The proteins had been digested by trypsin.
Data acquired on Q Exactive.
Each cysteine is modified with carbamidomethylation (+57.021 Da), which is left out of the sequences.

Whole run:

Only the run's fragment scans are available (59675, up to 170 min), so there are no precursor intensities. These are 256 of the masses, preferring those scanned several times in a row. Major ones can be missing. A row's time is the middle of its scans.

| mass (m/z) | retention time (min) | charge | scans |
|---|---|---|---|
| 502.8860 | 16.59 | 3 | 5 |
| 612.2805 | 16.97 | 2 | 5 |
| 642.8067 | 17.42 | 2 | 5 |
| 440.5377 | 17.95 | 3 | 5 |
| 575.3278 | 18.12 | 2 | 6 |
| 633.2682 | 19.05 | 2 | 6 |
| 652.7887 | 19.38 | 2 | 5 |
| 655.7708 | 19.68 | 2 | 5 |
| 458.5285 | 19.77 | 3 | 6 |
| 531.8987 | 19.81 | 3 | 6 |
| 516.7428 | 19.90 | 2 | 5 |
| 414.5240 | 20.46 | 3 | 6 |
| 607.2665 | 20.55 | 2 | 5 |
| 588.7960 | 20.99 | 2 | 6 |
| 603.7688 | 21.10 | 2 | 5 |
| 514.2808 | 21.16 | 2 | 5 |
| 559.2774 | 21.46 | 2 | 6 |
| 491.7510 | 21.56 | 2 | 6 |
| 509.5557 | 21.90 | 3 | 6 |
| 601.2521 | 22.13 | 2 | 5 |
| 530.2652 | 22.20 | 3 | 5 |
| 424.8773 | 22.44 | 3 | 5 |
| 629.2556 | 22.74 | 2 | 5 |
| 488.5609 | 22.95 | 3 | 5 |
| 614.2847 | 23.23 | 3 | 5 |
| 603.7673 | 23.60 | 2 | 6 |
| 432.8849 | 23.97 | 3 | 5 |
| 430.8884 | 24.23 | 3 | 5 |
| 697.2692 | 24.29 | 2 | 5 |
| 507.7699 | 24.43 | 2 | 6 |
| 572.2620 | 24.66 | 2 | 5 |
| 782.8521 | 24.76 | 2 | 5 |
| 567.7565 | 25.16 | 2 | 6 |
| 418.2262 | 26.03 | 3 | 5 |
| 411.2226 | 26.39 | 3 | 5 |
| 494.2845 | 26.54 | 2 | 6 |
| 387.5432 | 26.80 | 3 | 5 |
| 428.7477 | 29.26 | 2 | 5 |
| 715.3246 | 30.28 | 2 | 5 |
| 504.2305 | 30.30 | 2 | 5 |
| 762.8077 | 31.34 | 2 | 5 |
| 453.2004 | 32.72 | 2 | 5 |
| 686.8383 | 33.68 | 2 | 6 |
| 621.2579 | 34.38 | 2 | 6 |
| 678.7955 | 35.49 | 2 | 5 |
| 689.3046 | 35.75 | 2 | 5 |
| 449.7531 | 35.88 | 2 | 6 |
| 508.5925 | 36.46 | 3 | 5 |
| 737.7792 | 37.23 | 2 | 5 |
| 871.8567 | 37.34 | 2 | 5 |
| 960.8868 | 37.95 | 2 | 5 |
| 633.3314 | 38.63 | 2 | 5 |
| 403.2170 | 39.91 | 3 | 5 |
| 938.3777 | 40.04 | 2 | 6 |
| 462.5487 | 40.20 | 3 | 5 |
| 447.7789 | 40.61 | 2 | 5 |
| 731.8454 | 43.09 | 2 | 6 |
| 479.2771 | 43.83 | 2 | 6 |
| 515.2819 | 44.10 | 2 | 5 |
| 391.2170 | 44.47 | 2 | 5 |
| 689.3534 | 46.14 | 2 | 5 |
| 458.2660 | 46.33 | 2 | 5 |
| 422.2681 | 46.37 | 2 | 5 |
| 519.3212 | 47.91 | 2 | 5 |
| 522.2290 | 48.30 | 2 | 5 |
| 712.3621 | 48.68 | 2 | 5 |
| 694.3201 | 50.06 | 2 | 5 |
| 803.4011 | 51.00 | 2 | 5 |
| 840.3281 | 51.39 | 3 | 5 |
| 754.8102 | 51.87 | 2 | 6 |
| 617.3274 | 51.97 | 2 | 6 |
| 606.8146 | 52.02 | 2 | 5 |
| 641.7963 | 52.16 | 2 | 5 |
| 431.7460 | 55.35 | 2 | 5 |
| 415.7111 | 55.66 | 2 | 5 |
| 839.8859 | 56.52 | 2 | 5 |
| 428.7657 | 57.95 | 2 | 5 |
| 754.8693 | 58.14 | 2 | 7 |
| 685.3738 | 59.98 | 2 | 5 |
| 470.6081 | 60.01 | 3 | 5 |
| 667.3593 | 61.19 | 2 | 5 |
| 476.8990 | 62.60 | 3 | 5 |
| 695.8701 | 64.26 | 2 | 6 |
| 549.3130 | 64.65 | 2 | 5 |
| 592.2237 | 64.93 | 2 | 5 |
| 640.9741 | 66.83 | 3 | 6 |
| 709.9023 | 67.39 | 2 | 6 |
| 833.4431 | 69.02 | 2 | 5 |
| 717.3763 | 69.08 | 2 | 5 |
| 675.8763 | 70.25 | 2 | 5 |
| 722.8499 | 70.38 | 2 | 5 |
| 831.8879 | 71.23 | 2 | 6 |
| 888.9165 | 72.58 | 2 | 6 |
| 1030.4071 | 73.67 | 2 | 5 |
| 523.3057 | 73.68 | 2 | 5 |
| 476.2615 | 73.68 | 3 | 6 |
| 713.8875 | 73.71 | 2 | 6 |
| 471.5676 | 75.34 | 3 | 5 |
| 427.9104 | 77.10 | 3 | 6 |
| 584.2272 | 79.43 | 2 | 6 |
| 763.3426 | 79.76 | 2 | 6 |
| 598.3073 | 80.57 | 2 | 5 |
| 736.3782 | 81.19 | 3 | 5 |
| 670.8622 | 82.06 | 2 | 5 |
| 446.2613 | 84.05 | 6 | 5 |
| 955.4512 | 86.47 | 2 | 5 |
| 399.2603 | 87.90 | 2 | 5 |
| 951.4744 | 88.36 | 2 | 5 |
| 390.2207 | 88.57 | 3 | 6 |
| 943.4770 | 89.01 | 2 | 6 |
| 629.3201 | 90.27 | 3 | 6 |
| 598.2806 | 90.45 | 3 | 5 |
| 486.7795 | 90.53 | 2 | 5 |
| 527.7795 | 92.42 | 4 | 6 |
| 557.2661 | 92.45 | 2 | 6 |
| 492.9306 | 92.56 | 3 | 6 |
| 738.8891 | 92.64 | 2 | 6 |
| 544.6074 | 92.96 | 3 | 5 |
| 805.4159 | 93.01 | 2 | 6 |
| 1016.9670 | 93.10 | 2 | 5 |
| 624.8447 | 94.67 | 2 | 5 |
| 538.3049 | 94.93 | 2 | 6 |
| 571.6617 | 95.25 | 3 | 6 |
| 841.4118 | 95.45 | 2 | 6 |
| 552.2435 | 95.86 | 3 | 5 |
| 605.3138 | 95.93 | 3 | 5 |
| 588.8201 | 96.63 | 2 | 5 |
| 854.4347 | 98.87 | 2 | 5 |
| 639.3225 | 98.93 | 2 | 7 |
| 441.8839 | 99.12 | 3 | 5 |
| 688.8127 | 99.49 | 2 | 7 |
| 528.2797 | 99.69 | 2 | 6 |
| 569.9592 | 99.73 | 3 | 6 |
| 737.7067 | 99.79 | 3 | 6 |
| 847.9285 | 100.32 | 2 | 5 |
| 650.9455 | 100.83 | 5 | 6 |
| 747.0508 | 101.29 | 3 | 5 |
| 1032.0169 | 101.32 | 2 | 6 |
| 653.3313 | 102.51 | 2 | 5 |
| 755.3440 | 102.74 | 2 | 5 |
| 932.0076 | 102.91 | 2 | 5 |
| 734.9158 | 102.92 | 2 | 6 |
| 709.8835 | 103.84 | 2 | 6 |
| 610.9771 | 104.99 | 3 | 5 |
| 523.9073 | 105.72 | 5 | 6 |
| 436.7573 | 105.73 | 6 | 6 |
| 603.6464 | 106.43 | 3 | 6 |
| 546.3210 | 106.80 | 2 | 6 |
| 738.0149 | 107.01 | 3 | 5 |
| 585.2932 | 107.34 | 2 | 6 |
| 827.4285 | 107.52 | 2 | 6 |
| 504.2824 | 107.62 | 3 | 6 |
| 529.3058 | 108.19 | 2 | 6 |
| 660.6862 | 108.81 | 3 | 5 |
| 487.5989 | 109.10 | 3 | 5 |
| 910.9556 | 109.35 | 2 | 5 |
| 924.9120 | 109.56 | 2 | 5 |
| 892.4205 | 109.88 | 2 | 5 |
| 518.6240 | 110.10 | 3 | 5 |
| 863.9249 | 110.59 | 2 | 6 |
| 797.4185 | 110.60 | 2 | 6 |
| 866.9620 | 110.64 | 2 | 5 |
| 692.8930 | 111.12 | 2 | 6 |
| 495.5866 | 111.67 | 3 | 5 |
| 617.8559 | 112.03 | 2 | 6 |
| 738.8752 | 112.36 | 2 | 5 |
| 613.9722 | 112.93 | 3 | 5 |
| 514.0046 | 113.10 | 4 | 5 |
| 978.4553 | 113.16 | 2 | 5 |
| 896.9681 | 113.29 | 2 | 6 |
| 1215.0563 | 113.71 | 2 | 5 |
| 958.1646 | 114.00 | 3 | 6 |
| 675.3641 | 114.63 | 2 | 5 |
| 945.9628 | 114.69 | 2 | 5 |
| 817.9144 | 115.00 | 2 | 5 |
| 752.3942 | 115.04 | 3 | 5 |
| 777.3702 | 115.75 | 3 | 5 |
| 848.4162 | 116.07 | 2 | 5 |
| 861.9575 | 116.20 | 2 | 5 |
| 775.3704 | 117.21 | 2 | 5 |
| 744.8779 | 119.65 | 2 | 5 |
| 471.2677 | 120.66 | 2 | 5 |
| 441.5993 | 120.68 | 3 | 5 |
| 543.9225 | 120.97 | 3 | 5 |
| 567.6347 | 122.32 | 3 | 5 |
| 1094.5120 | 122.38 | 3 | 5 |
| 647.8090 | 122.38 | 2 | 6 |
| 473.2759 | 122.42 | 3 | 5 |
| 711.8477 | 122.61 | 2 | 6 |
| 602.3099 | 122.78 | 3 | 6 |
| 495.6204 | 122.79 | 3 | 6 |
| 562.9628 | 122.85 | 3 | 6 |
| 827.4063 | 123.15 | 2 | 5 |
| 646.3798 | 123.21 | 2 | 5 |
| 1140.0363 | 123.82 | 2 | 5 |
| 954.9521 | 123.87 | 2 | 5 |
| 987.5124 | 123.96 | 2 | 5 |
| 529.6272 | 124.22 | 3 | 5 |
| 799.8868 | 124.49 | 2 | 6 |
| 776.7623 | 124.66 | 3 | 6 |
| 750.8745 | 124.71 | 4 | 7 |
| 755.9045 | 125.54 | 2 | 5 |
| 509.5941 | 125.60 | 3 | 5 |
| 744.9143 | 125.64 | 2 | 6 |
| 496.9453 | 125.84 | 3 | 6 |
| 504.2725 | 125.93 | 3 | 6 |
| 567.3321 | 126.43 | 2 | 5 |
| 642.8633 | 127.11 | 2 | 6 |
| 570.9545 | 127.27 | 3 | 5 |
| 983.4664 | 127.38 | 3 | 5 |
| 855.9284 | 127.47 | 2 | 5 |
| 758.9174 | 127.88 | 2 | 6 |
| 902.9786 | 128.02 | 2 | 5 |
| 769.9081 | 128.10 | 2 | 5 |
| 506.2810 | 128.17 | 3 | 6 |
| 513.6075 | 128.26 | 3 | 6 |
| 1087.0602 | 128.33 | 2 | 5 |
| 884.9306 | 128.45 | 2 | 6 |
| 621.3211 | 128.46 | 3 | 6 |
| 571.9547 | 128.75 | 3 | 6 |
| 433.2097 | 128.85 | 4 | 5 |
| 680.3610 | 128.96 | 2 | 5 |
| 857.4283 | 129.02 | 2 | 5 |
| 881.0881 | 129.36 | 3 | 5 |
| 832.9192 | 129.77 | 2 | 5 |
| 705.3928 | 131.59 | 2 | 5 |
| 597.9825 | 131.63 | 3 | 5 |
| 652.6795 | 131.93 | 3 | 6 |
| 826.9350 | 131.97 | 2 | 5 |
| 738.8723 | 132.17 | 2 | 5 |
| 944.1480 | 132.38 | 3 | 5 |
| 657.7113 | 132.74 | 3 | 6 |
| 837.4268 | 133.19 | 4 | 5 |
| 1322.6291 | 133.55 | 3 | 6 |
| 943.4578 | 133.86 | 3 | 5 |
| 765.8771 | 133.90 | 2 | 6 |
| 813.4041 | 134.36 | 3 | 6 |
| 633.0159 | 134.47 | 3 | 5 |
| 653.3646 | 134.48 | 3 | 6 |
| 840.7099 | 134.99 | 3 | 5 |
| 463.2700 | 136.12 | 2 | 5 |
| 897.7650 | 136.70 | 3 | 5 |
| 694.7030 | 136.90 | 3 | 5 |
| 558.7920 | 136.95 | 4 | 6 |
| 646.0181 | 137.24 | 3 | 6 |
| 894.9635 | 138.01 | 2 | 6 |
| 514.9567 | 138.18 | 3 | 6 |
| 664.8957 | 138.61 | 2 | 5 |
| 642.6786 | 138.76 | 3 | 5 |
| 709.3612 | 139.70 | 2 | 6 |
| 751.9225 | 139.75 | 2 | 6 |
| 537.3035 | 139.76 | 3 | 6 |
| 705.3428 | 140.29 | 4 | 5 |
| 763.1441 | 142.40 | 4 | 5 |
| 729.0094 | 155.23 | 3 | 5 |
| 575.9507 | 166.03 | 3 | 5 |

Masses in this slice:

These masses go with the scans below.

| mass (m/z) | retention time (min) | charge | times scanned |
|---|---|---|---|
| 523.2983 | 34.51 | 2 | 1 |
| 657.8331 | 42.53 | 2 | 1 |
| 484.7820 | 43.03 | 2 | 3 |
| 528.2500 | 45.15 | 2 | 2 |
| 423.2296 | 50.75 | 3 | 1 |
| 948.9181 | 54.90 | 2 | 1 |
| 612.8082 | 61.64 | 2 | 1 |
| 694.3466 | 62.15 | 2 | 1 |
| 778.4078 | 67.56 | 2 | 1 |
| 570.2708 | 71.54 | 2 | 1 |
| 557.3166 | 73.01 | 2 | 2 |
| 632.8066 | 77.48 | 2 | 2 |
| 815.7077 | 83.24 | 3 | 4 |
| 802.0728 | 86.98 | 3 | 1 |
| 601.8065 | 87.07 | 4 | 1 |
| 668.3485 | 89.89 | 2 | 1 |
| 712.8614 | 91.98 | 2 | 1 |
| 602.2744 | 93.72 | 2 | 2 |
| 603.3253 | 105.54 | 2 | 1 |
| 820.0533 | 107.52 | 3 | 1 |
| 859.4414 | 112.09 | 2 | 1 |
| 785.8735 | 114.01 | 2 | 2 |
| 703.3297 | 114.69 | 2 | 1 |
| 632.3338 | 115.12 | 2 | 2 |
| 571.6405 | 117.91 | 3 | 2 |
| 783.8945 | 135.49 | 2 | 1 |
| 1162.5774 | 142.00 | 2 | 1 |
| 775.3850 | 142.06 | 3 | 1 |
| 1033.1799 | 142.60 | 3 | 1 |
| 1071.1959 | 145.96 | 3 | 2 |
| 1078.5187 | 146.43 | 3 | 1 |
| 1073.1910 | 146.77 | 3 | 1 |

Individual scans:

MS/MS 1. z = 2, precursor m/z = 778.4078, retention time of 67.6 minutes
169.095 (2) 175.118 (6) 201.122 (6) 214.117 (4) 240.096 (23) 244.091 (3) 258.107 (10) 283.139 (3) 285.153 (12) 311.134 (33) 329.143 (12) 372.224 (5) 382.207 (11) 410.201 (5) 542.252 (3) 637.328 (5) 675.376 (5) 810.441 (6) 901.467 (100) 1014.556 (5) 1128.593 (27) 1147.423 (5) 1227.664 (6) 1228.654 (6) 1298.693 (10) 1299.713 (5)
Annotation: 175.118 y1, 675.376 y6, 901.467 y8, 1014.556 y9, 1128.593 y10, 1227.664 y11, 1298.693 y12, 258.107 b2, 329.143 b3, 542.252 b5, 372.224 y3-NH3, 240.096 b2-H2O, 311.134 b3-H2O, 410.201 b4-H2O, 637.328 b6-H2O, 214.117 int. VN, 285.153 int. AVN
Peptide call: EQAVNIPEQSAITR
Chance of being right: 99%
Lower-ranked matches: none

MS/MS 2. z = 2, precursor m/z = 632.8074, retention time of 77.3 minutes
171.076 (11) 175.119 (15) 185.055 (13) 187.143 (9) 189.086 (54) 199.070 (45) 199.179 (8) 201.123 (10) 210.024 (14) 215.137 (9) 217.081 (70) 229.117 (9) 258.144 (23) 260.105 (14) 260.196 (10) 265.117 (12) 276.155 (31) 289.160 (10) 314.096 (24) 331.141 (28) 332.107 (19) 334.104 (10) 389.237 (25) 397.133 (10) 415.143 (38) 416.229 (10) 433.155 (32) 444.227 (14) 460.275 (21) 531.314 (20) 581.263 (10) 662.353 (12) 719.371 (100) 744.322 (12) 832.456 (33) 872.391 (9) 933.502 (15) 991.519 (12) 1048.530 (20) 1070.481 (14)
Annotation: 276.155 y2, 389.237 y3, 460.275 y4, 531.314 y5, 662.353 y6, 719.371 y7, 832.456 y8, 933.502 y9, 1048.530 y10, 217.081 b2, 332.107 b3, 433.155 b4, 258.144 y2-H2O, 199.070 b2-H2O, 314.096 b3-H2O, 415.143 b4-H2O, 189.086 a2, 187.143 int. TL-CO, 215.137 int. TL, 260.105 int. GMA, 331.141 int. GMAA
Peptide call: DTDTLGMAAIEK
Chance of being right: 99%
Lower-ranked matches: none

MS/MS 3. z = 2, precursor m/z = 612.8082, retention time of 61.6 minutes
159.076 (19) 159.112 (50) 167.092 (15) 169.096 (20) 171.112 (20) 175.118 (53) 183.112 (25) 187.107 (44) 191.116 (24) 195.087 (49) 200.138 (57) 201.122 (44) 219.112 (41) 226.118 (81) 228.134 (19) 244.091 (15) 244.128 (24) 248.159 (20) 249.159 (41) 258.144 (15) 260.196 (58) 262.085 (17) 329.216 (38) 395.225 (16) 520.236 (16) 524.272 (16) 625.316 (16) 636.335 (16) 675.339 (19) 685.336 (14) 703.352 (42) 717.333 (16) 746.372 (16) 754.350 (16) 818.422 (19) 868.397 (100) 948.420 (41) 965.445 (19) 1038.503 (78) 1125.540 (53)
Annotation: 248.159 y2, 395.225 y3, 524.272 y4, 625.316 y5, 754.350 y6, 868.397 y7, 1038.503 y9, 1125.540 y10, 187.107 b2, 244.128 b3, 169.096 b2-H2O, 226.118 b3-H2O, 159.112 a2, 171.112 int. GI, 200.138 int. IN-CO, 228.134 int. IN, 244.091 int. NE, 258.144 int. SGI
Peptide call: VSGINETEFTK
Chance of being right: 99%
Lower-ranked matches: none

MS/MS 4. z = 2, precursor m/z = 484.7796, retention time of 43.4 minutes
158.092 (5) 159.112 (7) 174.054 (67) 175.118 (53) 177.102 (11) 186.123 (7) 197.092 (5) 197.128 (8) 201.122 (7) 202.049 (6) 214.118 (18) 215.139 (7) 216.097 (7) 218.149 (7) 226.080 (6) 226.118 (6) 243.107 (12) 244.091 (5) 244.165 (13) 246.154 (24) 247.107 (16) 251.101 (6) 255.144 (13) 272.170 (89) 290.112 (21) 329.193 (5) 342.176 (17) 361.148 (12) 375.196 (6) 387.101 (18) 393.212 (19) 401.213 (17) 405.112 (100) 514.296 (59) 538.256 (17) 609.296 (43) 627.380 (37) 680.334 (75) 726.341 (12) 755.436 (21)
Annotation: 175.118 y1, 272.170 y2, 401.213 y3, 514.296 y4, 627.380 y5, 755.436 y6, 214.118 b2, 342.176 b3, 158.092 y1-NH3, 255.144 y2-NH3, 197.092 b2-NH3, 186.123 a2
Peptide call: VNQIIEPR
Chance of being right: 95%
Lower-ranked matches: none

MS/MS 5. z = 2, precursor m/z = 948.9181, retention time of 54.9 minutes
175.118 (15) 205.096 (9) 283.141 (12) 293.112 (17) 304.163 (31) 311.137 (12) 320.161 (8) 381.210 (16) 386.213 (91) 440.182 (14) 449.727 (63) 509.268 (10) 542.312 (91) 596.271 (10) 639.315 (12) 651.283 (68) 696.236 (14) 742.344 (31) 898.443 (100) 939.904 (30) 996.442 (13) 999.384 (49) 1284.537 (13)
Annotation: 175.118 y1, 386.213 y4, 542.312 y5, 898.443 y9, 449.727 y9++, 651.283 y13++, 205.096 b2, 304.163 b3, 596.271 b5, 999.384 b9, 996.442 y10-NH3, 1284.537 y13-NH3, 939.904 parent-H2O++, 293.112 int. YE, 320.161 int. GVY
Peptide call: FGVYEGCADGSPDRPGGR
Chance of being right: 90%
Lower-ranked matches: none

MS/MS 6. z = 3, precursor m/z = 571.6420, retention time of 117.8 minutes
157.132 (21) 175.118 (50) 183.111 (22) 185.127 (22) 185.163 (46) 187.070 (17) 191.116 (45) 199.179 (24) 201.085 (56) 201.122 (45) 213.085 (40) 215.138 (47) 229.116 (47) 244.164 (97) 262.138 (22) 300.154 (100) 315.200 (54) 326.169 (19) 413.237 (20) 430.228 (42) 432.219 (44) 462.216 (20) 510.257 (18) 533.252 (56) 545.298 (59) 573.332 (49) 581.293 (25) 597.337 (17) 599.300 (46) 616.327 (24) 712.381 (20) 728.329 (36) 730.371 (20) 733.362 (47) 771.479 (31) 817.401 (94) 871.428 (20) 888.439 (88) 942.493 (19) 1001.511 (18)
Annotation: 244.164 y2, 315.200 y3, 430.228 y4, 616.327 y6, 730.371 y7, 817.401 y8, 888.439 y9, 1001.511 y10, 201.085 b2, 300.154 b3, 413.237 b4, 599.300 b6, 712.381 b7, 510.257 b5-H2O, 581.293 b6-H2O, 157.132 int. AL-CO, 185.127 int. AL, 187.070 int. DA, 201.122 int. ID-CO, 229.116 int. ID
Peptide call: EAVIDALLASNSVDAPK
Chance of being right: 99%
Lower-ranked matches: none

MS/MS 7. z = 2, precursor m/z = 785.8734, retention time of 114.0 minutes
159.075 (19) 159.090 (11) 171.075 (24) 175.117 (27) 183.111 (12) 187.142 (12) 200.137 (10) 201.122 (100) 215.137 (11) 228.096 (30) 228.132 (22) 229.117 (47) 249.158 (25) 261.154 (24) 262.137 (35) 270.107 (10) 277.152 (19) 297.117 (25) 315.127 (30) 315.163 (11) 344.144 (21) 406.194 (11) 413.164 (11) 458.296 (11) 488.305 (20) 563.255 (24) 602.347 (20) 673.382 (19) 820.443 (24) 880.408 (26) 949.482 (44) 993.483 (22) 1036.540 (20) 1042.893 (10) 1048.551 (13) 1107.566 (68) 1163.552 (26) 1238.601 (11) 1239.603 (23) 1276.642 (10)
Annotation: 262.137 y2, 488.305 y4, 602.347 y5, 673.382 y6, 820.443 y7, 949.482 y8, 1107.566 y10, 1238.601 y11, 228.096 b3-H2O, 315.127 b4-H2O
Peptide call: GSTSMGTEFANLIDK
Chance of being right: 99%
Lower-ranked matches: none

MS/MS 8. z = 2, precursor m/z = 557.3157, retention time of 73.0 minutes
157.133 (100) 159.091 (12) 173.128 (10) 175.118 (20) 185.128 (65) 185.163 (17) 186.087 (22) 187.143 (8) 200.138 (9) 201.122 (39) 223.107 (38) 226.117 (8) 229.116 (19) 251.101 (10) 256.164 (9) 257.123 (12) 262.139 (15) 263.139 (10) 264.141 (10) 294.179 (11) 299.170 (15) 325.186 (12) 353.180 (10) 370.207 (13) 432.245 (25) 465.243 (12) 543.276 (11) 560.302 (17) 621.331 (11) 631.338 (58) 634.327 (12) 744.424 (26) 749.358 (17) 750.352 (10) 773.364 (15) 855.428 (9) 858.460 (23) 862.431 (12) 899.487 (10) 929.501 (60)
Annotation: 262.139 y2, 432.245 y4, 560.302 y5, 631.338 y6, 744.424 y7, 858.460 y8, 929.501 y9, 185.128 b2, 256.164 b3, 370.207 b4, 543.276 y5-NH3, 353.180 b4-NH3, 157.133 a2, 186.087 int. AN, 201.122 int. LD-CO, 229.116 int. LD, 257.123 int. AQG, 299.170 int. IAN
Peptide call: AIANIAQGLDK
Chance of being right: 99%
Lower-ranked matches: none

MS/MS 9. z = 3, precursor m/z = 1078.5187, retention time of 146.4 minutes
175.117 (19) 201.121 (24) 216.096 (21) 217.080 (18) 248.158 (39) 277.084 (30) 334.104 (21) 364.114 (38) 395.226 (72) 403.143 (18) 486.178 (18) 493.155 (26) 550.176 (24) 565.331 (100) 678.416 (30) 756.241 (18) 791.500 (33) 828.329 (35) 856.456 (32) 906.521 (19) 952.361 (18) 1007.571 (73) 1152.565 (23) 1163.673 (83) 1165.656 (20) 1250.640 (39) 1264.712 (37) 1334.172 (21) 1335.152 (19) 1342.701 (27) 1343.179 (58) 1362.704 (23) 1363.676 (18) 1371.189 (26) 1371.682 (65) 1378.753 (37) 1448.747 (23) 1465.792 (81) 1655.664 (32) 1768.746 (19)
Annotation: 248.158 y2, 395.226 y3, 565.331 y5, 678.416 y6, 791.500 y7, 906.521 y8, 1007.571 y9, 1163.673 y11, 1264.712 y12, 1378.753 y13, 1465.792 y14, 1152.565 y22++, 1250.640 y24++, 1342.701 y26++, 1371.189 y27++, 217.080 b2, 364.114 b3, 493.155 b4, 550.176 b5, 1655.664 b16, 1768.746 b17, 1448.747 y14-NH3, 1334.172 y26-NH3++, 486.178 b5-CH4SO, 201.121 int. VT, 216.096 int. NT, 277.084 int. M[+15.9949]E, 334.104 int. M[+15.9949]EG, 1371.682 y27++ 13C
Peptide call: TDM[+15.9949]EGPSPVTSLSAEDISNTGVTDLIGLFTK + a sodium ion in place of a proton (+21.982 Da) (site open)
Chance of being right: 90%
Lower-ranked matches: none

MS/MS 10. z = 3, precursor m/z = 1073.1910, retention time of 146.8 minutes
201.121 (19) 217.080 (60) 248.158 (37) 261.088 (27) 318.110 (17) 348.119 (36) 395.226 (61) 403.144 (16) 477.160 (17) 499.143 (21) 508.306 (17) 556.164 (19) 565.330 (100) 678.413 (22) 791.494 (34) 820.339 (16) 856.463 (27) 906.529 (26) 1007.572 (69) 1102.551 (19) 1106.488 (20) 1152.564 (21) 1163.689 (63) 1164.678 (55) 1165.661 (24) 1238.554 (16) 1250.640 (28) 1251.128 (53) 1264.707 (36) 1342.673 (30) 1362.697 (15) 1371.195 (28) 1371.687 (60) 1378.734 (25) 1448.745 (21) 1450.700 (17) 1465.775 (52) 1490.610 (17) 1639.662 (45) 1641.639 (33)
Compared with scan 9, the neutral mass is about 15.98 Da lighter. The peaks in common include scan 9's y9, y12, y13, y14, y22++, y24++, y26++ and y27++. Moved by the same mass: scan 9's b4 to 477.160, b16 to 1639.662.
Annotation: 248.158 y2, 395.226 y3, 508.306 y4, 565.330 y5, 678.413 y6, 791.494 y7, 906.529 y8, 1007.572 y9, 1264.707 y12, 1378.734 y13, 1465.775 y14, 1152.564 y22++, 1250.640 y24++, 1342.673 y26++, 1371.195 y27++, 217.080 b2, 348.119 b3, 477.160 b4, 1639.662 b16, 1448.745 y14-NH3, 201.121 int. VT, 261.088 int. ME, 318.110 int. MEG, 1371.687 y27++ 13C
Peptide call: TDMEGPSPVTSLSAEDISNTGVTDLIGLFTK and a sodium ion in place of a proton (+21.982 Da), position not fixed by the fragments
Chance of being right: 90%
Lower-ranked matches: none

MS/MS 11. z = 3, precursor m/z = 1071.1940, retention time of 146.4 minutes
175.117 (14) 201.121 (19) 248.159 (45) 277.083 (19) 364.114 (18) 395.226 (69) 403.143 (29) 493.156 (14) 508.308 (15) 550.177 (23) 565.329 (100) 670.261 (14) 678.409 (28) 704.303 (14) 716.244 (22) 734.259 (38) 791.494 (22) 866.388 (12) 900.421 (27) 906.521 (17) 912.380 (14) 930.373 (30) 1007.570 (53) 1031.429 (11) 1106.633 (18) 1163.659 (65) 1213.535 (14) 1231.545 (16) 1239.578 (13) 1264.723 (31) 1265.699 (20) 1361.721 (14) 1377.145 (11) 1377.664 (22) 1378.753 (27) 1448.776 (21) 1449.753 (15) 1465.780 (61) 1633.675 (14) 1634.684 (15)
Against scan 9, this peptide measures about 21.97 Da lighter. Recurring here: that scan's y5, y6, y7, y8, y9, y11, y13 and y14. Shifted by that mass: scan 9's b16 to 1633.675.
Annotation: 248.159 y2, 395.226 y3, 508.308 y4, 565.329 y5, 678.409 y6, 791.494 y7, 906.521 y8, 1007.570 y9, 1106.633 y10, 1163.659 y11, 1378.753 y13, 1465.780 y14, 364.114 b3, 493.156 b4, 550.177 b5, 734.259 b7, 930.373 b9, 1031.429 b10, 1231.545 b12, 1633.675 b16, 1361.721 y13-NH3, 670.261 b7-CH4SO, 716.244 b7-H2O, 866.388 b9-CH4SO, 912.380 b9-H2O, 1213.535 b12-H2O, 201.121 int. VT, 277.083 int. M[+15.9949]E, 403.143 int. SAED, 1634.684 b16 13C
Peptide call: TDM[+15.9949]EGPSPVTSLSAEDISNTGVTDLIGLFTK
Chance of being right: 99%
Lower-ranked matches: none

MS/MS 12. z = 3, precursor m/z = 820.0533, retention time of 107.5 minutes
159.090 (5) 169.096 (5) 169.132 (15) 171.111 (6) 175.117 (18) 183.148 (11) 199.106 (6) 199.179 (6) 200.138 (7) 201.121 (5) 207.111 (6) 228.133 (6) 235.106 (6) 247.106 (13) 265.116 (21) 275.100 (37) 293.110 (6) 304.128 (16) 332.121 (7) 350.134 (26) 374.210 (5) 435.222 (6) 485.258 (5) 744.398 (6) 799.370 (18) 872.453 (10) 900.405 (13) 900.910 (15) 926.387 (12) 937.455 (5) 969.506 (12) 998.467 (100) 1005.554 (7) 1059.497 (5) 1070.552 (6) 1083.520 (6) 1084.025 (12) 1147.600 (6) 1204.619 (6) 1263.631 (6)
Annotation: 175.117 y1, 374.210 y4, 744.398 y8, 872.453 y9, 969.506 y10, 485.258 y10++, 1070.552 y11, 799.370 y16++, 900.405 y18++, 998.467 y20++, 1083.520 y22++, 293.110 b2, 350.134 b3, 275.100 b2-H2O, 332.121 b3-H2O, 265.116 a2, 171.111 int. GL, 199.106 int. TP, 207.111 int. YA-CO, 235.106 int. YA, 900.910 y18++ 13C, 1084.025 y22++ 13C
Peptide call: EYGLPVSDGYAVDTPQAAVEAAGR with a sodium ion in place of a proton (+21.982 Da); the site is not settled
Chance of being right: 40%
Lower-ranked matches: none

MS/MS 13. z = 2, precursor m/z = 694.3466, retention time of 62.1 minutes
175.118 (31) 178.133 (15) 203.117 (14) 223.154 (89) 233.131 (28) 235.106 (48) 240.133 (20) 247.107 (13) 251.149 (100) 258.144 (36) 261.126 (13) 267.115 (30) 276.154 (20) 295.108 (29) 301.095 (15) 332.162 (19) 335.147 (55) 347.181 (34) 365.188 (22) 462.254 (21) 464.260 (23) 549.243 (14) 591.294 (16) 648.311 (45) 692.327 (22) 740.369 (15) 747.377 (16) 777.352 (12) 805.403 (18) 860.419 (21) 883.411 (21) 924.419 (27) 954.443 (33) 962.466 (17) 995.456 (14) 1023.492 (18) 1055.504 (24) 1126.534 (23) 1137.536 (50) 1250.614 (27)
Annotation: 276.154 y2, 462.254 y4, 591.294 y5, 648.311 y6, 777.352 y7, 924.419 y8, 1023.492 y9, 1137.536 y10, 1250.614 y11, 251.149 b2, 365.188 b3, 464.260 b4, 740.369 b6, 258.144 y2-H2O, 347.181 b3-H2O, 995.456 b9-H2O, 223.154 a2
Peptide call: HLNVFEGESVEK
Chance of being right: 99%
Lower-ranked matches: none

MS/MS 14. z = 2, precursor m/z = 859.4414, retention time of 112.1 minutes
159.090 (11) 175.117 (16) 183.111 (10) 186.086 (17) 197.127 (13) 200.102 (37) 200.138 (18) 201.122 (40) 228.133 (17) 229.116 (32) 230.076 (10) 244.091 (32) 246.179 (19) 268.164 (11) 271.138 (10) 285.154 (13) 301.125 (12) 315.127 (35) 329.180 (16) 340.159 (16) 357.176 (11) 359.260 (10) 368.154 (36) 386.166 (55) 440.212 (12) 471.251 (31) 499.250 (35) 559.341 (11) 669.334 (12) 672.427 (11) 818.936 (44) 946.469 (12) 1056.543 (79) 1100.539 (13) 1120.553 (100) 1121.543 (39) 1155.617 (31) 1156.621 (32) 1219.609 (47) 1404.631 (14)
Annotation: 246.179 y2, 359.260 y3, 559.341 y5, 672.427 y6, 1120.553 y10, 1219.609 y11, 200.102 b3, 271.138 b4, 386.166 b5, 499.250 b6, 1056.543 y10-CH4SO, 1155.617 y11-CH4SO, 368.154 b5-H2O, 471.251 a6, 244.091 int. GAD, 315.127 int. AGAD, 357.176 int. GADI, 1156.621 y11-CH4SO 13C
Peptide call: AAGADIVGM[+15.9949]EDLAELVK
Chance of being right: 99%
Lower-ranked matches: none

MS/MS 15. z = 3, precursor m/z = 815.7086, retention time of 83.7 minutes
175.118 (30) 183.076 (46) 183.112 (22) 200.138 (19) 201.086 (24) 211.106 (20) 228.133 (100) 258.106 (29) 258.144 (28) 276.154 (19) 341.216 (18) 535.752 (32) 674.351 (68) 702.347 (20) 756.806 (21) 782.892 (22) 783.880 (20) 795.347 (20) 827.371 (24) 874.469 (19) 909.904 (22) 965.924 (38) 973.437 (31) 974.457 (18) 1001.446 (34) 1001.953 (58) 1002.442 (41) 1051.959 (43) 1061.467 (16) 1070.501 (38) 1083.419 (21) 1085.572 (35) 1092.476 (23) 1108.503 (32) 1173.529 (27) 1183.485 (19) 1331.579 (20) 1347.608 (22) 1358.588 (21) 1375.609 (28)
Annotation: 276.154 y2, 973.437 y9, 1070.501 y10, 535.752 y10++, 1002.442 y19++, 1375.609 b13, 258.144 y2-H2O, 1358.588 b13-NH3, 1347.608 a13
Peptide call: IAQEVYGYDVGGTPPSSPVDDEK with a sodium ion in place of a proton (+21.982 Da); the site is not settled
Chance of being right: 40%
Lower-ranked matches: none

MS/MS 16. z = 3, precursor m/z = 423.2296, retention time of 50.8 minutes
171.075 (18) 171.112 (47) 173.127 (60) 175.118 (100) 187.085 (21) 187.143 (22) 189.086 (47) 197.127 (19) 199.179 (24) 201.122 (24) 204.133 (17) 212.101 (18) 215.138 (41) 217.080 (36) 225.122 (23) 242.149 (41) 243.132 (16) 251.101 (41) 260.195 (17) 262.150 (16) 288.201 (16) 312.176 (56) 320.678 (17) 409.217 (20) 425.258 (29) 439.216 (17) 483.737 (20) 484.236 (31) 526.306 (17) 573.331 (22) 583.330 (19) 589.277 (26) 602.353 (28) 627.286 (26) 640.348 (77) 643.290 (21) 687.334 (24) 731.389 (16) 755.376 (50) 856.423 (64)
Annotation: 175.118 y1, 312.176 y2, 425.258 y3, 526.306 y4, 583.330 y5, 640.348 y6, 320.678 y6++, 755.376 y7, 856.423 y8, 171.112 b2, 483.737 y9-H2O++, 484.236 y9-NH3++, 187.143 int. TI-CO, 189.086 int. TD-CO, 197.127 int. TI-H2O, 215.138 int. TI, 217.080 int. TD, 242.149 int. LQ, 409.217 int. GTIH
Peptide call: GILQTDGGTIHR
Chance of being right: 99%
Lower-ranked matches: none

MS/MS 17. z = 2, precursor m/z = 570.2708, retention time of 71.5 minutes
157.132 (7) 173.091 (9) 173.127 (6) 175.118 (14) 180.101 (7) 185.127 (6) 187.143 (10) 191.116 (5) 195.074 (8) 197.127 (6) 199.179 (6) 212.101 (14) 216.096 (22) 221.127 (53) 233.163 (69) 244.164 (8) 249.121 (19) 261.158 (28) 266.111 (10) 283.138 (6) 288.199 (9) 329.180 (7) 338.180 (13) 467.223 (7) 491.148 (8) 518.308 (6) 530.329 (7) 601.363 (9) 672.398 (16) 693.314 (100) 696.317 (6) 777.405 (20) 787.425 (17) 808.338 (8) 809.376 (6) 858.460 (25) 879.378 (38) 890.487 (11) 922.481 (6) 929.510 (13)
Annotation: 175.118 y1, 338.180 y2, 467.223 y3, 693.314 y5, 808.338 y6, 879.378 y7, 261.158 b2, 233.163 a2, 157.132 int. LA-CO, 185.127 int. LA
Peptide call: FLADPEEYR
Chance of being right: 99%
Lower-ranked matches: none

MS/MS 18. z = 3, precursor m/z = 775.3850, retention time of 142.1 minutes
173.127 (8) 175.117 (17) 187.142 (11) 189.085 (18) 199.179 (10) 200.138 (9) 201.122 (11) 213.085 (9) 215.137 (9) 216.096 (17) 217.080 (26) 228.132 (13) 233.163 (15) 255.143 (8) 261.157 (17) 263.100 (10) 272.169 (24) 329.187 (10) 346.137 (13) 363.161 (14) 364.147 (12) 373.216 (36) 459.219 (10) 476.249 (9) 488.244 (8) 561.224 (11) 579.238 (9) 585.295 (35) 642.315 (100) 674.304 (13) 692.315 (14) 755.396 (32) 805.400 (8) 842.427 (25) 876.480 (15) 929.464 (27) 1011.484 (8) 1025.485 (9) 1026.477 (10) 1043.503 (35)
Annotation: 175.117 y1, 272.169 y2, 373.216 y3, 488.244 y4, 585.295 y5, 642.315 y6, 755.396 y7, 842.427 y8, 929.464 y9, 1043.503 y10, 217.080 b2, 579.238 b5, 692.315 b6, 805.400 b7, 255.143 y2-NH3, 1025.485 y10-H2O, 1026.477 y10-NH3, 561.224 b5-H2O, 674.304 b6-H2O, 189.085 a2, 173.127 int. SL-CO, 187.142 int. TL-CO, 200.138 int. LN-CO, 201.122 int. SL, 213.085 int. PD, 215.137 int. TL, 216.096 int. SQ, 228.132 int. LN, 233.163 int. FL-CO, 261.157 int. FL, 263.100 int. FD, 346.137 int. FDT-H2O, 363.161 int. SQF, 364.147 int. FDT, 476.249 int. SQFL
Peptide call: SESQFLIFDTLNSSLGPDTPR
Chance of being right: 99%
Lower-ranked matches: none

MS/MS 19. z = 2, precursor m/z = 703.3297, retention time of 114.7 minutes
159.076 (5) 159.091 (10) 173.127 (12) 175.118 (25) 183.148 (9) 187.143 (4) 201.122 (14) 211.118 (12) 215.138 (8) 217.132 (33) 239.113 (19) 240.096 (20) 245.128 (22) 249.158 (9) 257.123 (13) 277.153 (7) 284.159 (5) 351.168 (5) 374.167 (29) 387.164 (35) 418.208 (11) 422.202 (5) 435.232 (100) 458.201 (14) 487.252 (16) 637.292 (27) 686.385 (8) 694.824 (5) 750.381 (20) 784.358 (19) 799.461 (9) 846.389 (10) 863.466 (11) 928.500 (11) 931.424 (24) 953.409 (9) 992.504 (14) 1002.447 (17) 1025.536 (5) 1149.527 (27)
Annotation: 175.118 y1, 435.232 y3, 637.292 y5, 784.358 y6, 931.424 y7, 1149.527 y9, 257.123 b2, 418.208 y3-NH3, 239.113 b2-H2O, 240.096 b2-NH3, 387.164 b3-NH3, 458.201 b4-NH3, 953.409 b8-H2O
Peptide call: QQFAFFSDPYR
Chance of being right: 98%
Lower-ranked matches: none

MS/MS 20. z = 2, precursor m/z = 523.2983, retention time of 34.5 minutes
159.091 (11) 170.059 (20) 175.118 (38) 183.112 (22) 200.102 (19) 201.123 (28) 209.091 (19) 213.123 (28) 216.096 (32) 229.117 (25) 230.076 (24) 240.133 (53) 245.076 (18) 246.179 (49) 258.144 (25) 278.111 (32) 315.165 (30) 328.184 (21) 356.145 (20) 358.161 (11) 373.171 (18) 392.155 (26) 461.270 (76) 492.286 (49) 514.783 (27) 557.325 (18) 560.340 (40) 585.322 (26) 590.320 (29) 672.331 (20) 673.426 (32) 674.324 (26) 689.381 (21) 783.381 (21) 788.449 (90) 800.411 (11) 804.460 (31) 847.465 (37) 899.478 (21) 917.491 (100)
Annotation: 246.179 y2, 461.270 y4, 560.340 y5, 673.426 y6, 788.449 y7, 917.491 y8, 258.144 b2, 373.171 b3, 585.322 b5, 800.411 b7, 899.478 b8, 240.133 b2-H2O, 356.145 b3-NH3, 783.381 b7-NH3, 557.325 a5, 514.783 parent-NH3++, 201.123 int. DL-CO, 216.096 int. SQ, 229.117 int. DL, 245.076 int. ED, 315.165 int. VSQ, 328.184 int. DLV, 358.161 int. EDL
Peptide call: KEDLVSQVK
Chance of being right: 99%
Lower-ranked matches: none

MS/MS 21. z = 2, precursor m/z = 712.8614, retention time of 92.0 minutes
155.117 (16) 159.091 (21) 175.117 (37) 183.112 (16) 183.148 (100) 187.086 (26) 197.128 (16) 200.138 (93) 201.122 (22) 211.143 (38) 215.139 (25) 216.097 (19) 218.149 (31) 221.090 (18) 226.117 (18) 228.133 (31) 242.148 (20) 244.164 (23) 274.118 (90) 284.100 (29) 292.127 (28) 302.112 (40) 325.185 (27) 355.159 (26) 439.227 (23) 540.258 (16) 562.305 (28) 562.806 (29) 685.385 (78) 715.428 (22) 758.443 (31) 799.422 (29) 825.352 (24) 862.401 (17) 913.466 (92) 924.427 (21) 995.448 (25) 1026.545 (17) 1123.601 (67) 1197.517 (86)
Annotation: 218.149 y2, 685.385 y6, 799.422 y7, 913.466 y8, 1026.545 y9, 1123.601 y10, 562.305 y10++, 302.112 b2, 200.138 y2-H2O, 201.122 y2-NH3, 284.100 b2-H2O, 274.118 a2, 325.185 int. PIN, 355.159 int. PQE, 439.227 int. PINN, 159.091 immonium W, 562.806 y10++ 13C
Peptide call: DWPINNPQELAK
Chance of being right: 99%
Lower-ranked matches: none

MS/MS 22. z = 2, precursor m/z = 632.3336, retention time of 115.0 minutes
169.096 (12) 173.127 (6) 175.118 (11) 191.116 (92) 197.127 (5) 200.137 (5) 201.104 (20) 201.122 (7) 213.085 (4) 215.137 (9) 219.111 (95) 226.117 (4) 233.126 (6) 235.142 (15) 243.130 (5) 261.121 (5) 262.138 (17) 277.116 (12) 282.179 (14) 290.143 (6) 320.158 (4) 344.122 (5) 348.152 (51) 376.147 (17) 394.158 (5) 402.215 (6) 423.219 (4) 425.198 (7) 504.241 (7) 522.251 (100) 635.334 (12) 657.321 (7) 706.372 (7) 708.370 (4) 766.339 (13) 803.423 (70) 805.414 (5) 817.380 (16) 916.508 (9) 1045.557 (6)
Annotation: 262.138 y2, 425.198 y3, 522.251 y4, 635.334 y5, 706.372 y6, 803.423 y7, 402.215 y7++, 916.508 y8, 1045.557 y9, 219.111 b2, 348.152 b3, 504.241 y4-H2O, 201.104 b2-H2O, 191.116 a2, 320.158 a3, 169.096 int. PA, 215.137 int. EL-CO, 233.126 int. PY-CO, 243.130 int. EL, 261.121 int. PY, 277.116 int. FE, 282.179 int. LPA, 376.147 int. PYD, 657.321 int. PALPYD
Peptide call: AFELPALPYDK
Chance of being right: 99%
Lower-ranked matches: none

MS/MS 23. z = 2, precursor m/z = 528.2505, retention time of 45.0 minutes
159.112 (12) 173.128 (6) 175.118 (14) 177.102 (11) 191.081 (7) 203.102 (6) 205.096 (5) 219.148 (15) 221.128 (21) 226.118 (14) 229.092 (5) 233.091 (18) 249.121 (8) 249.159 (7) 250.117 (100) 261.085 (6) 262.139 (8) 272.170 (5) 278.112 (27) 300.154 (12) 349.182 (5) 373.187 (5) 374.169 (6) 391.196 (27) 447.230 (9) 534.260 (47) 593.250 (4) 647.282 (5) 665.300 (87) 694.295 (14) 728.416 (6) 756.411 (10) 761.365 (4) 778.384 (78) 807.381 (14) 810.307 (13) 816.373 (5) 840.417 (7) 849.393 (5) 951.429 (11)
Annotation: 175.118 y1, 447.230 y4, 534.260 y5, 665.300 y6, 778.384 y7, 278.112 b2, 391.196 b3, 761.365 y7-NH3, 261.085 b2-NH3, 373.187 b3-H2O, 374.169 b3-NH3, 250.117 a2
Peptide call: NYLMSSNAR
Chance of being right: 99%
Lower-ranked matches: none

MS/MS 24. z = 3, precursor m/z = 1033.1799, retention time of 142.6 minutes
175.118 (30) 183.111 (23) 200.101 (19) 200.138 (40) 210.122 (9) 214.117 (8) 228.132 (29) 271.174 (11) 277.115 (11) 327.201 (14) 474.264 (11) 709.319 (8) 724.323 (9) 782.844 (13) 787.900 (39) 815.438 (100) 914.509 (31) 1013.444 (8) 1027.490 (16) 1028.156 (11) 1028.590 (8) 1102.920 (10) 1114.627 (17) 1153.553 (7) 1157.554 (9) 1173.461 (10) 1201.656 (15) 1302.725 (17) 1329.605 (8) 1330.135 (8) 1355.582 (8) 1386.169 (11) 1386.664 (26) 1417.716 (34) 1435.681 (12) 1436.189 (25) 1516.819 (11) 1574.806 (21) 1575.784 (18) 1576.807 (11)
Annotation: 175.118 y1, 474.264 y4, 815.438 y7, 914.509 y8, 1114.627 y10, 1201.656 y11, 1302.725 y12, 1417.716 y13, 1516.819 y14, 1157.554 y21++, 1386.169 y25++, 1435.681 y26++, 228.132 b2, 327.201 b3, 210.122 b2-H2O, 200.138 a2, 1027.490 parent-NH3+++, 214.117 int. VN, 1386.664 y25++ 13C, 1436.189 y26++ 13C
Peptide call: QVVNSQQTNEGLNFVDTSSLVPMIAIDR and a sodium ion in place of a proton (+21.982 Da), position not fixed by the fragments
Chance of being right: 40%
Lower-ranked matches: none

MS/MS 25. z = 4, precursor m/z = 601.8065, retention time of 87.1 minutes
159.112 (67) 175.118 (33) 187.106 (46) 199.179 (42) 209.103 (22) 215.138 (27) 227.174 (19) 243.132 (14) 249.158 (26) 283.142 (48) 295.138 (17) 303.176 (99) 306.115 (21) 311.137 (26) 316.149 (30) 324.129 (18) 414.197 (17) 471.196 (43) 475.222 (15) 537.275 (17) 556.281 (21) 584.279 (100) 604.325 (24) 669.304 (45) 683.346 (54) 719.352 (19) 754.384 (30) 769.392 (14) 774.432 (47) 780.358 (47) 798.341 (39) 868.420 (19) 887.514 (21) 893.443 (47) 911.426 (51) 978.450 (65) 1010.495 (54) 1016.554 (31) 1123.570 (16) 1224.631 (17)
Annotation: 175.118 y1, 303.176 y2, 475.222 y4, 669.304 y6, 798.341 y7, 911.426 y8, 1010.495 y9, 1123.570 y10, 1224.631 y11, 209.103 b2, 324.129 b3, 471.196 b4, 584.279 b5, 683.346 b6, 754.384 b7, 868.420 b8, 306.115 b3-H2O, 556.281 a5, 215.138 int. TI, 243.132 int. IE, 414.197 int. PSQT
Peptide call: HADFLVANPSQTIVIEGHGDQR
Chance of being right: 99%
Lower-ranked matches: none

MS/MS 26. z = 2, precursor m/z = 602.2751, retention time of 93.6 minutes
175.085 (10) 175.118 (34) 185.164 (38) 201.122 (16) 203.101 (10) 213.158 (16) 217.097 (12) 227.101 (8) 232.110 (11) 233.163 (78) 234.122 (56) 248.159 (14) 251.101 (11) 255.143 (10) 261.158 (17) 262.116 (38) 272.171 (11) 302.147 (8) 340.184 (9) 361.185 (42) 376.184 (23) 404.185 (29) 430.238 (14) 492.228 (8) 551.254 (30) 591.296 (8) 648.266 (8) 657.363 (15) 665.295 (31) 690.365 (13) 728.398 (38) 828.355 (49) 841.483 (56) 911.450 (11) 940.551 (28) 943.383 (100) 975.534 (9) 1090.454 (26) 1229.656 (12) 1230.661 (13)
Annotation: 175.118 y1, 404.185 y4, 551.254 y5, 665.295 y6, 828.355 y7, 943.383 y8, 1090.454 y9, 261.158 b2, 376.184 b3, 648.266 y6-NH3, 233.163 a2, 234.122 int. NF-CO, 262.116 int. NF
Peptide call: LFDYNFGGDR
Chance of being right: 99%
Lower-ranked matches: none

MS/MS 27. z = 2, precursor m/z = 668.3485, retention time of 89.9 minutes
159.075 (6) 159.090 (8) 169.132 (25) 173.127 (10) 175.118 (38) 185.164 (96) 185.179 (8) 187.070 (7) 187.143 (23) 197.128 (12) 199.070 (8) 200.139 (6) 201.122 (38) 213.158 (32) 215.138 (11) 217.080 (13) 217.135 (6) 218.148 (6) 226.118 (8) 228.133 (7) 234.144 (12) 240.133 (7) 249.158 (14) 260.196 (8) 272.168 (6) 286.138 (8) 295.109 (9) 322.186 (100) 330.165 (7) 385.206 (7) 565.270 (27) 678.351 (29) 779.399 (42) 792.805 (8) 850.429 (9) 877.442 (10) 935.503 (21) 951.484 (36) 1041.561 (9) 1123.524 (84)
Annotation: 175.118 y1, 322.186 y2, 565.270 y5, 678.351 y6, 779.399 y7, 850.429 y8, 951.484 y9, 1123.524 y11, 213.158 b2, 385.206 b4, 185.164 a2, 187.143 int. TI-CO, 197.128 int. TI-H2O, 199.070 int. DT-H2O, 215.138 int. TI, 217.080 int. DT, 286.138 int. LGD
Peptide call: VLGDTATIAGDFR
Chance of being right: 99%
Lower-ranked matches: none

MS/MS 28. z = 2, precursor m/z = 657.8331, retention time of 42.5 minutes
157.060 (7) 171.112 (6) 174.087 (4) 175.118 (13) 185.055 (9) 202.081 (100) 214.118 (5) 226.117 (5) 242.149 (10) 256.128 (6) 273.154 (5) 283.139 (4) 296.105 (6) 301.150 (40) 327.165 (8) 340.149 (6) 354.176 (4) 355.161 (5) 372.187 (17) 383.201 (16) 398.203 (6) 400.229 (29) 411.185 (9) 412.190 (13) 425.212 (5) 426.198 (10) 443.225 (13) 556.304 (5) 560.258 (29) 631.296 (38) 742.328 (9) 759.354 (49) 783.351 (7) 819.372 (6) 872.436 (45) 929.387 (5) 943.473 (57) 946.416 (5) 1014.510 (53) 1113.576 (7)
Annotation: 175.118 y1, 400.229 y3, 560.258 y4, 631.296 y5, 759.354 y6, 872.436 y7, 943.473 y8, 1014.510 y9, 1113.576 y10, 202.081 b2, 301.150 b3, 372.187 b4, 443.225 b5, 556.304 b6, 383.201 y3-NH3, 742.328 y6-NH3, 185.055 b2-NH3, 283.139 b3-H2O, 354.176 b4-H2O, 355.161 b4-NH3, 425.212 b5-H2O, 426.198 b5-NH3, 174.087 a2, 273.154 a3, 171.112 int. VA, 214.118 int. NV, 226.117 int. PQ, 242.149 int. LQ
Peptide call: SNVAALQACPQR
Chance of being right: 99%
Lower-ranked matches: none

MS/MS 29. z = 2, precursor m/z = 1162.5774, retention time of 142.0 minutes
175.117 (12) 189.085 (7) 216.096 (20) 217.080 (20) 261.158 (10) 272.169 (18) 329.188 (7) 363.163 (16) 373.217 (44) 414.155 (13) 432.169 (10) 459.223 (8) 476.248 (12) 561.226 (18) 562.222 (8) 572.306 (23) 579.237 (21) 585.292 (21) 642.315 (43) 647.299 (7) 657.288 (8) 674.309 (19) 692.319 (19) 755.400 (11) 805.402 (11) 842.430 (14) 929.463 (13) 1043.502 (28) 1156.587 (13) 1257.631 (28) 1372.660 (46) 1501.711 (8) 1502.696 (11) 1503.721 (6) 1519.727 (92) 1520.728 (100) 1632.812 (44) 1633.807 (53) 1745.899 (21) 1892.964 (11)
The same neutral mass as scan 18, at another charge and at about the same time. Shared peaks include that scan's y2, y3, y5, y6, y7, y8, y9 and y10.
Annotation: 175.117 y1, 272.169 y2, 373.217 y3, 585.292 y5, 642.315 y6, 755.400 y7, 842.430 y8, 929.463 y9, 1043.502 y10, 1156.587 y11, 1257.631 y12, 1372.660 y13, 1519.727 y14, 1632.812 y15, 1745.899 y16, 1892.964 y17, 217.080 b2, 432.169 b4, 579.237 b5, 692.319 b6, 805.402 b7, 1501.711 y14-H2O, 1502.696 y14-NH3, 414.155 b4-H2O, 561.226 b5-H2O, 674.309 b6-H2O, 189.085 a2, 216.096 int. SQ, 261.158 int. FL, 363.163 int. SQF, 476.248 int. SQFL, 1520.728 y14 13C, 1633.807 y15 13C
Peptide call: SESQFLIFDTLNSSLGPDTPR
Chance of being right: 99%
Lower-ranked matches: none

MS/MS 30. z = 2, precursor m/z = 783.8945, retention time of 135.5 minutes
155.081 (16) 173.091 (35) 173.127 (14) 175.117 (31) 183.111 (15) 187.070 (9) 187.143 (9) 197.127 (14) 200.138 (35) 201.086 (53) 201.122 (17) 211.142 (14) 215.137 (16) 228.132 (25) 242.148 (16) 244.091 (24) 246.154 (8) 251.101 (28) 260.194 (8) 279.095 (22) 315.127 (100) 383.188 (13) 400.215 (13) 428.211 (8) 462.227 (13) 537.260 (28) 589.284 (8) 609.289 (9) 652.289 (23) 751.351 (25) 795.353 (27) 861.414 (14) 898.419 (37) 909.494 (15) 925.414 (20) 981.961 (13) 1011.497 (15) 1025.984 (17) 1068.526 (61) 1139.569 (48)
Annotation: 537.260 y4, 652.289 y5, 751.351 y6, 898.419 y7, 1011.497 y8, 1068.526 y9, 1139.569 y10, 201.086 b2, 315.127 b3, 428.211 b4, 173.091 a2, 400.215 a4, 200.138 int. NL-CO, 228.132 int. NL, 242.148 int. LAG, 244.091 int. EN
Peptide call: AENLAGLFVDNFEK
Chance of being right: 99%
Lower-ranked matches: none

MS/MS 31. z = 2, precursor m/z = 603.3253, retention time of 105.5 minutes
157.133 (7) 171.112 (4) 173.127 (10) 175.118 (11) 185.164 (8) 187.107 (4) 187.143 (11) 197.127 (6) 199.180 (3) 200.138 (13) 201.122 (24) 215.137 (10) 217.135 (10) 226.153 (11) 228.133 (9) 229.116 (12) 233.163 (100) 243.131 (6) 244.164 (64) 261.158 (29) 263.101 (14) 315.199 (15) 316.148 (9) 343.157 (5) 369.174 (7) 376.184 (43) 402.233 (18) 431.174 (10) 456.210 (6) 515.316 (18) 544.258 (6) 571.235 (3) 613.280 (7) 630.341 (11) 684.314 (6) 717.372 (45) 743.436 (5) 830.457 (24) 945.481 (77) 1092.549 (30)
Annotation: 244.164 y2, 315.199 y3, 402.233 y4, 515.316 y5, 630.341 y6, 717.372 y7, 830.457 y8, 945.481 y9, 1092.549 y10, 261.158 b2, 376.184 b3, 226.153 y2-H2O, 233.163 a2, 173.127 int. IS-CO, 201.122 int. IS, 229.116 int. DI, 263.101 int. FD, 316.148 int. DIS, 431.174 int. DISD
Peptide call: IFDISDLSAPK
Chance of being right: 99%
Lower-ranked matches: none

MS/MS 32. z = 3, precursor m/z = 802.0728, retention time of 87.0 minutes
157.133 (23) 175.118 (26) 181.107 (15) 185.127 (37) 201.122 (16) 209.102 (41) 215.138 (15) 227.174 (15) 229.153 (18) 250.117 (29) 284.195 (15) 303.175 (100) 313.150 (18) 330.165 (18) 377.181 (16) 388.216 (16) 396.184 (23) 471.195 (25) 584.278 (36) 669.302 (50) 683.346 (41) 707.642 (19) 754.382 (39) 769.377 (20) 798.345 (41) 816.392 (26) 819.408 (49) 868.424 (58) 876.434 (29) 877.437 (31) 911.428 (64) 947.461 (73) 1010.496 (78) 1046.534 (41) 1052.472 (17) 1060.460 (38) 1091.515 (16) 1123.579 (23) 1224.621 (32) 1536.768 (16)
Same neutral mass as scan 25, in a different charge state and at about the same time. Shared peaks include scan 25's y1, y2, y6, y7, y8, y9, y10 and y11.
Annotation: 175.118 y1, 303.175 y2, 669.302 y6, 798.345 y7, 911.428 y8, 1010.496 y9, 1123.579 y10, 1224.621 y11, 1536.768 y14, 209.102 b2, 471.195 b4, 584.278 b5, 683.346 b6, 754.382 b7, 868.424 b8, 947.461 b9-H2O, 181.107 a2, 215.138 int. TI, 284.195 int. LVA, 313.150 int. PSQ
Peptide call: HADFLVANPSQTIVIEGHGDQR
Chance of being right: 99%
Lower-ranked matches: none

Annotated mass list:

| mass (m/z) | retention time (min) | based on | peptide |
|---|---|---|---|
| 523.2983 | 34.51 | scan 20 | KEDLVSQVK |
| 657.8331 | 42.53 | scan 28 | SNVAALQACPQR |
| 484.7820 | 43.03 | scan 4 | VNQIIEPR |
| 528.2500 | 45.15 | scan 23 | NYLMSSNAR |
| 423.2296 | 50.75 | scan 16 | GILQTDGGTIHR |
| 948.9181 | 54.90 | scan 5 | FGVYEGCADGSPDRPGGR |
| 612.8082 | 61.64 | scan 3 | VSGINETEFTK |
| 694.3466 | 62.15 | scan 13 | HLNVFEGESVEK |
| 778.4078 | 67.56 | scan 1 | EQAVNIPEQSAITR |
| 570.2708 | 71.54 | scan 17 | FLADPEEYR |
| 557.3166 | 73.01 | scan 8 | AIANIAQGLDK |
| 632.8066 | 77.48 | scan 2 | DTDTLGMAAIEK |
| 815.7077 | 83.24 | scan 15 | IAQEVYGYDVGGTPPSSPVDDEK plus a sodium ion in place of a proton (+21.982 Da), site not determined (only a guess) |
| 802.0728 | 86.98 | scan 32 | HADFLVANPSQTIVIEGHGDQR |
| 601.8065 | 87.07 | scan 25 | HADFLVANPSQTIVIEGHGDQR |
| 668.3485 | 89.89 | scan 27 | VLGDTATIAGDFR |
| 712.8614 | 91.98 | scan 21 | DWPINNPQELAK |
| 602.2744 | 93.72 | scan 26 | LFDYNFGGDR |
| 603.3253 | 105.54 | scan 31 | IFDISDLSAPK |
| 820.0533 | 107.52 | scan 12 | EYGLPVSDGYAVDTPQAAVEAAGR with a sodium ion in place of a proton (+21.982 Da); the site is not settled (only a guess) |
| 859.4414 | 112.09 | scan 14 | AAGADIVGM[+15.9949]EDLAELVK |
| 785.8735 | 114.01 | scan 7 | GSTSMGTEFANLIDK |
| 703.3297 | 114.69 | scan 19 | QQFAFFSDPYR |
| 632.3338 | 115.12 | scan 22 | AFELPALPYDK |
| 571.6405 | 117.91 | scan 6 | EAVIDALLASNSVDAPK |
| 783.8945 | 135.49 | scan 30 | AENLAGLFVDNFEK |
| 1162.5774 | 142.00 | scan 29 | SESQFLIFDTLNSSLGPDTPR |
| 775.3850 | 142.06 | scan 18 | SESQFLIFDTLNSSLGPDTPR |
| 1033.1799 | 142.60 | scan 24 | QVVNSQQTNEGLNFVDTSSLVPMIAIDR with a sodium ion in place of a proton (+21.982 Da) (unlocalised) (only a guess) |
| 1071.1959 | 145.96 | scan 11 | TDM[+15.9949]EGPSPVTSLSAEDISNTGVTDLIGLFTK |
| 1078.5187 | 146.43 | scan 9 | TDM[+15.9949]EGPSPVTSLSAEDISNTGVTDLIGLFTK and a sodium ion in place of a proton (+21.982 Da), position not fixed by the fragments |
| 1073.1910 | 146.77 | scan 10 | TDMEGPSPVTSLSAEDISNTGVTDLIGLFTK and a sodium ion in place of a proton (+21.982 Da), position not fixed by the fragments |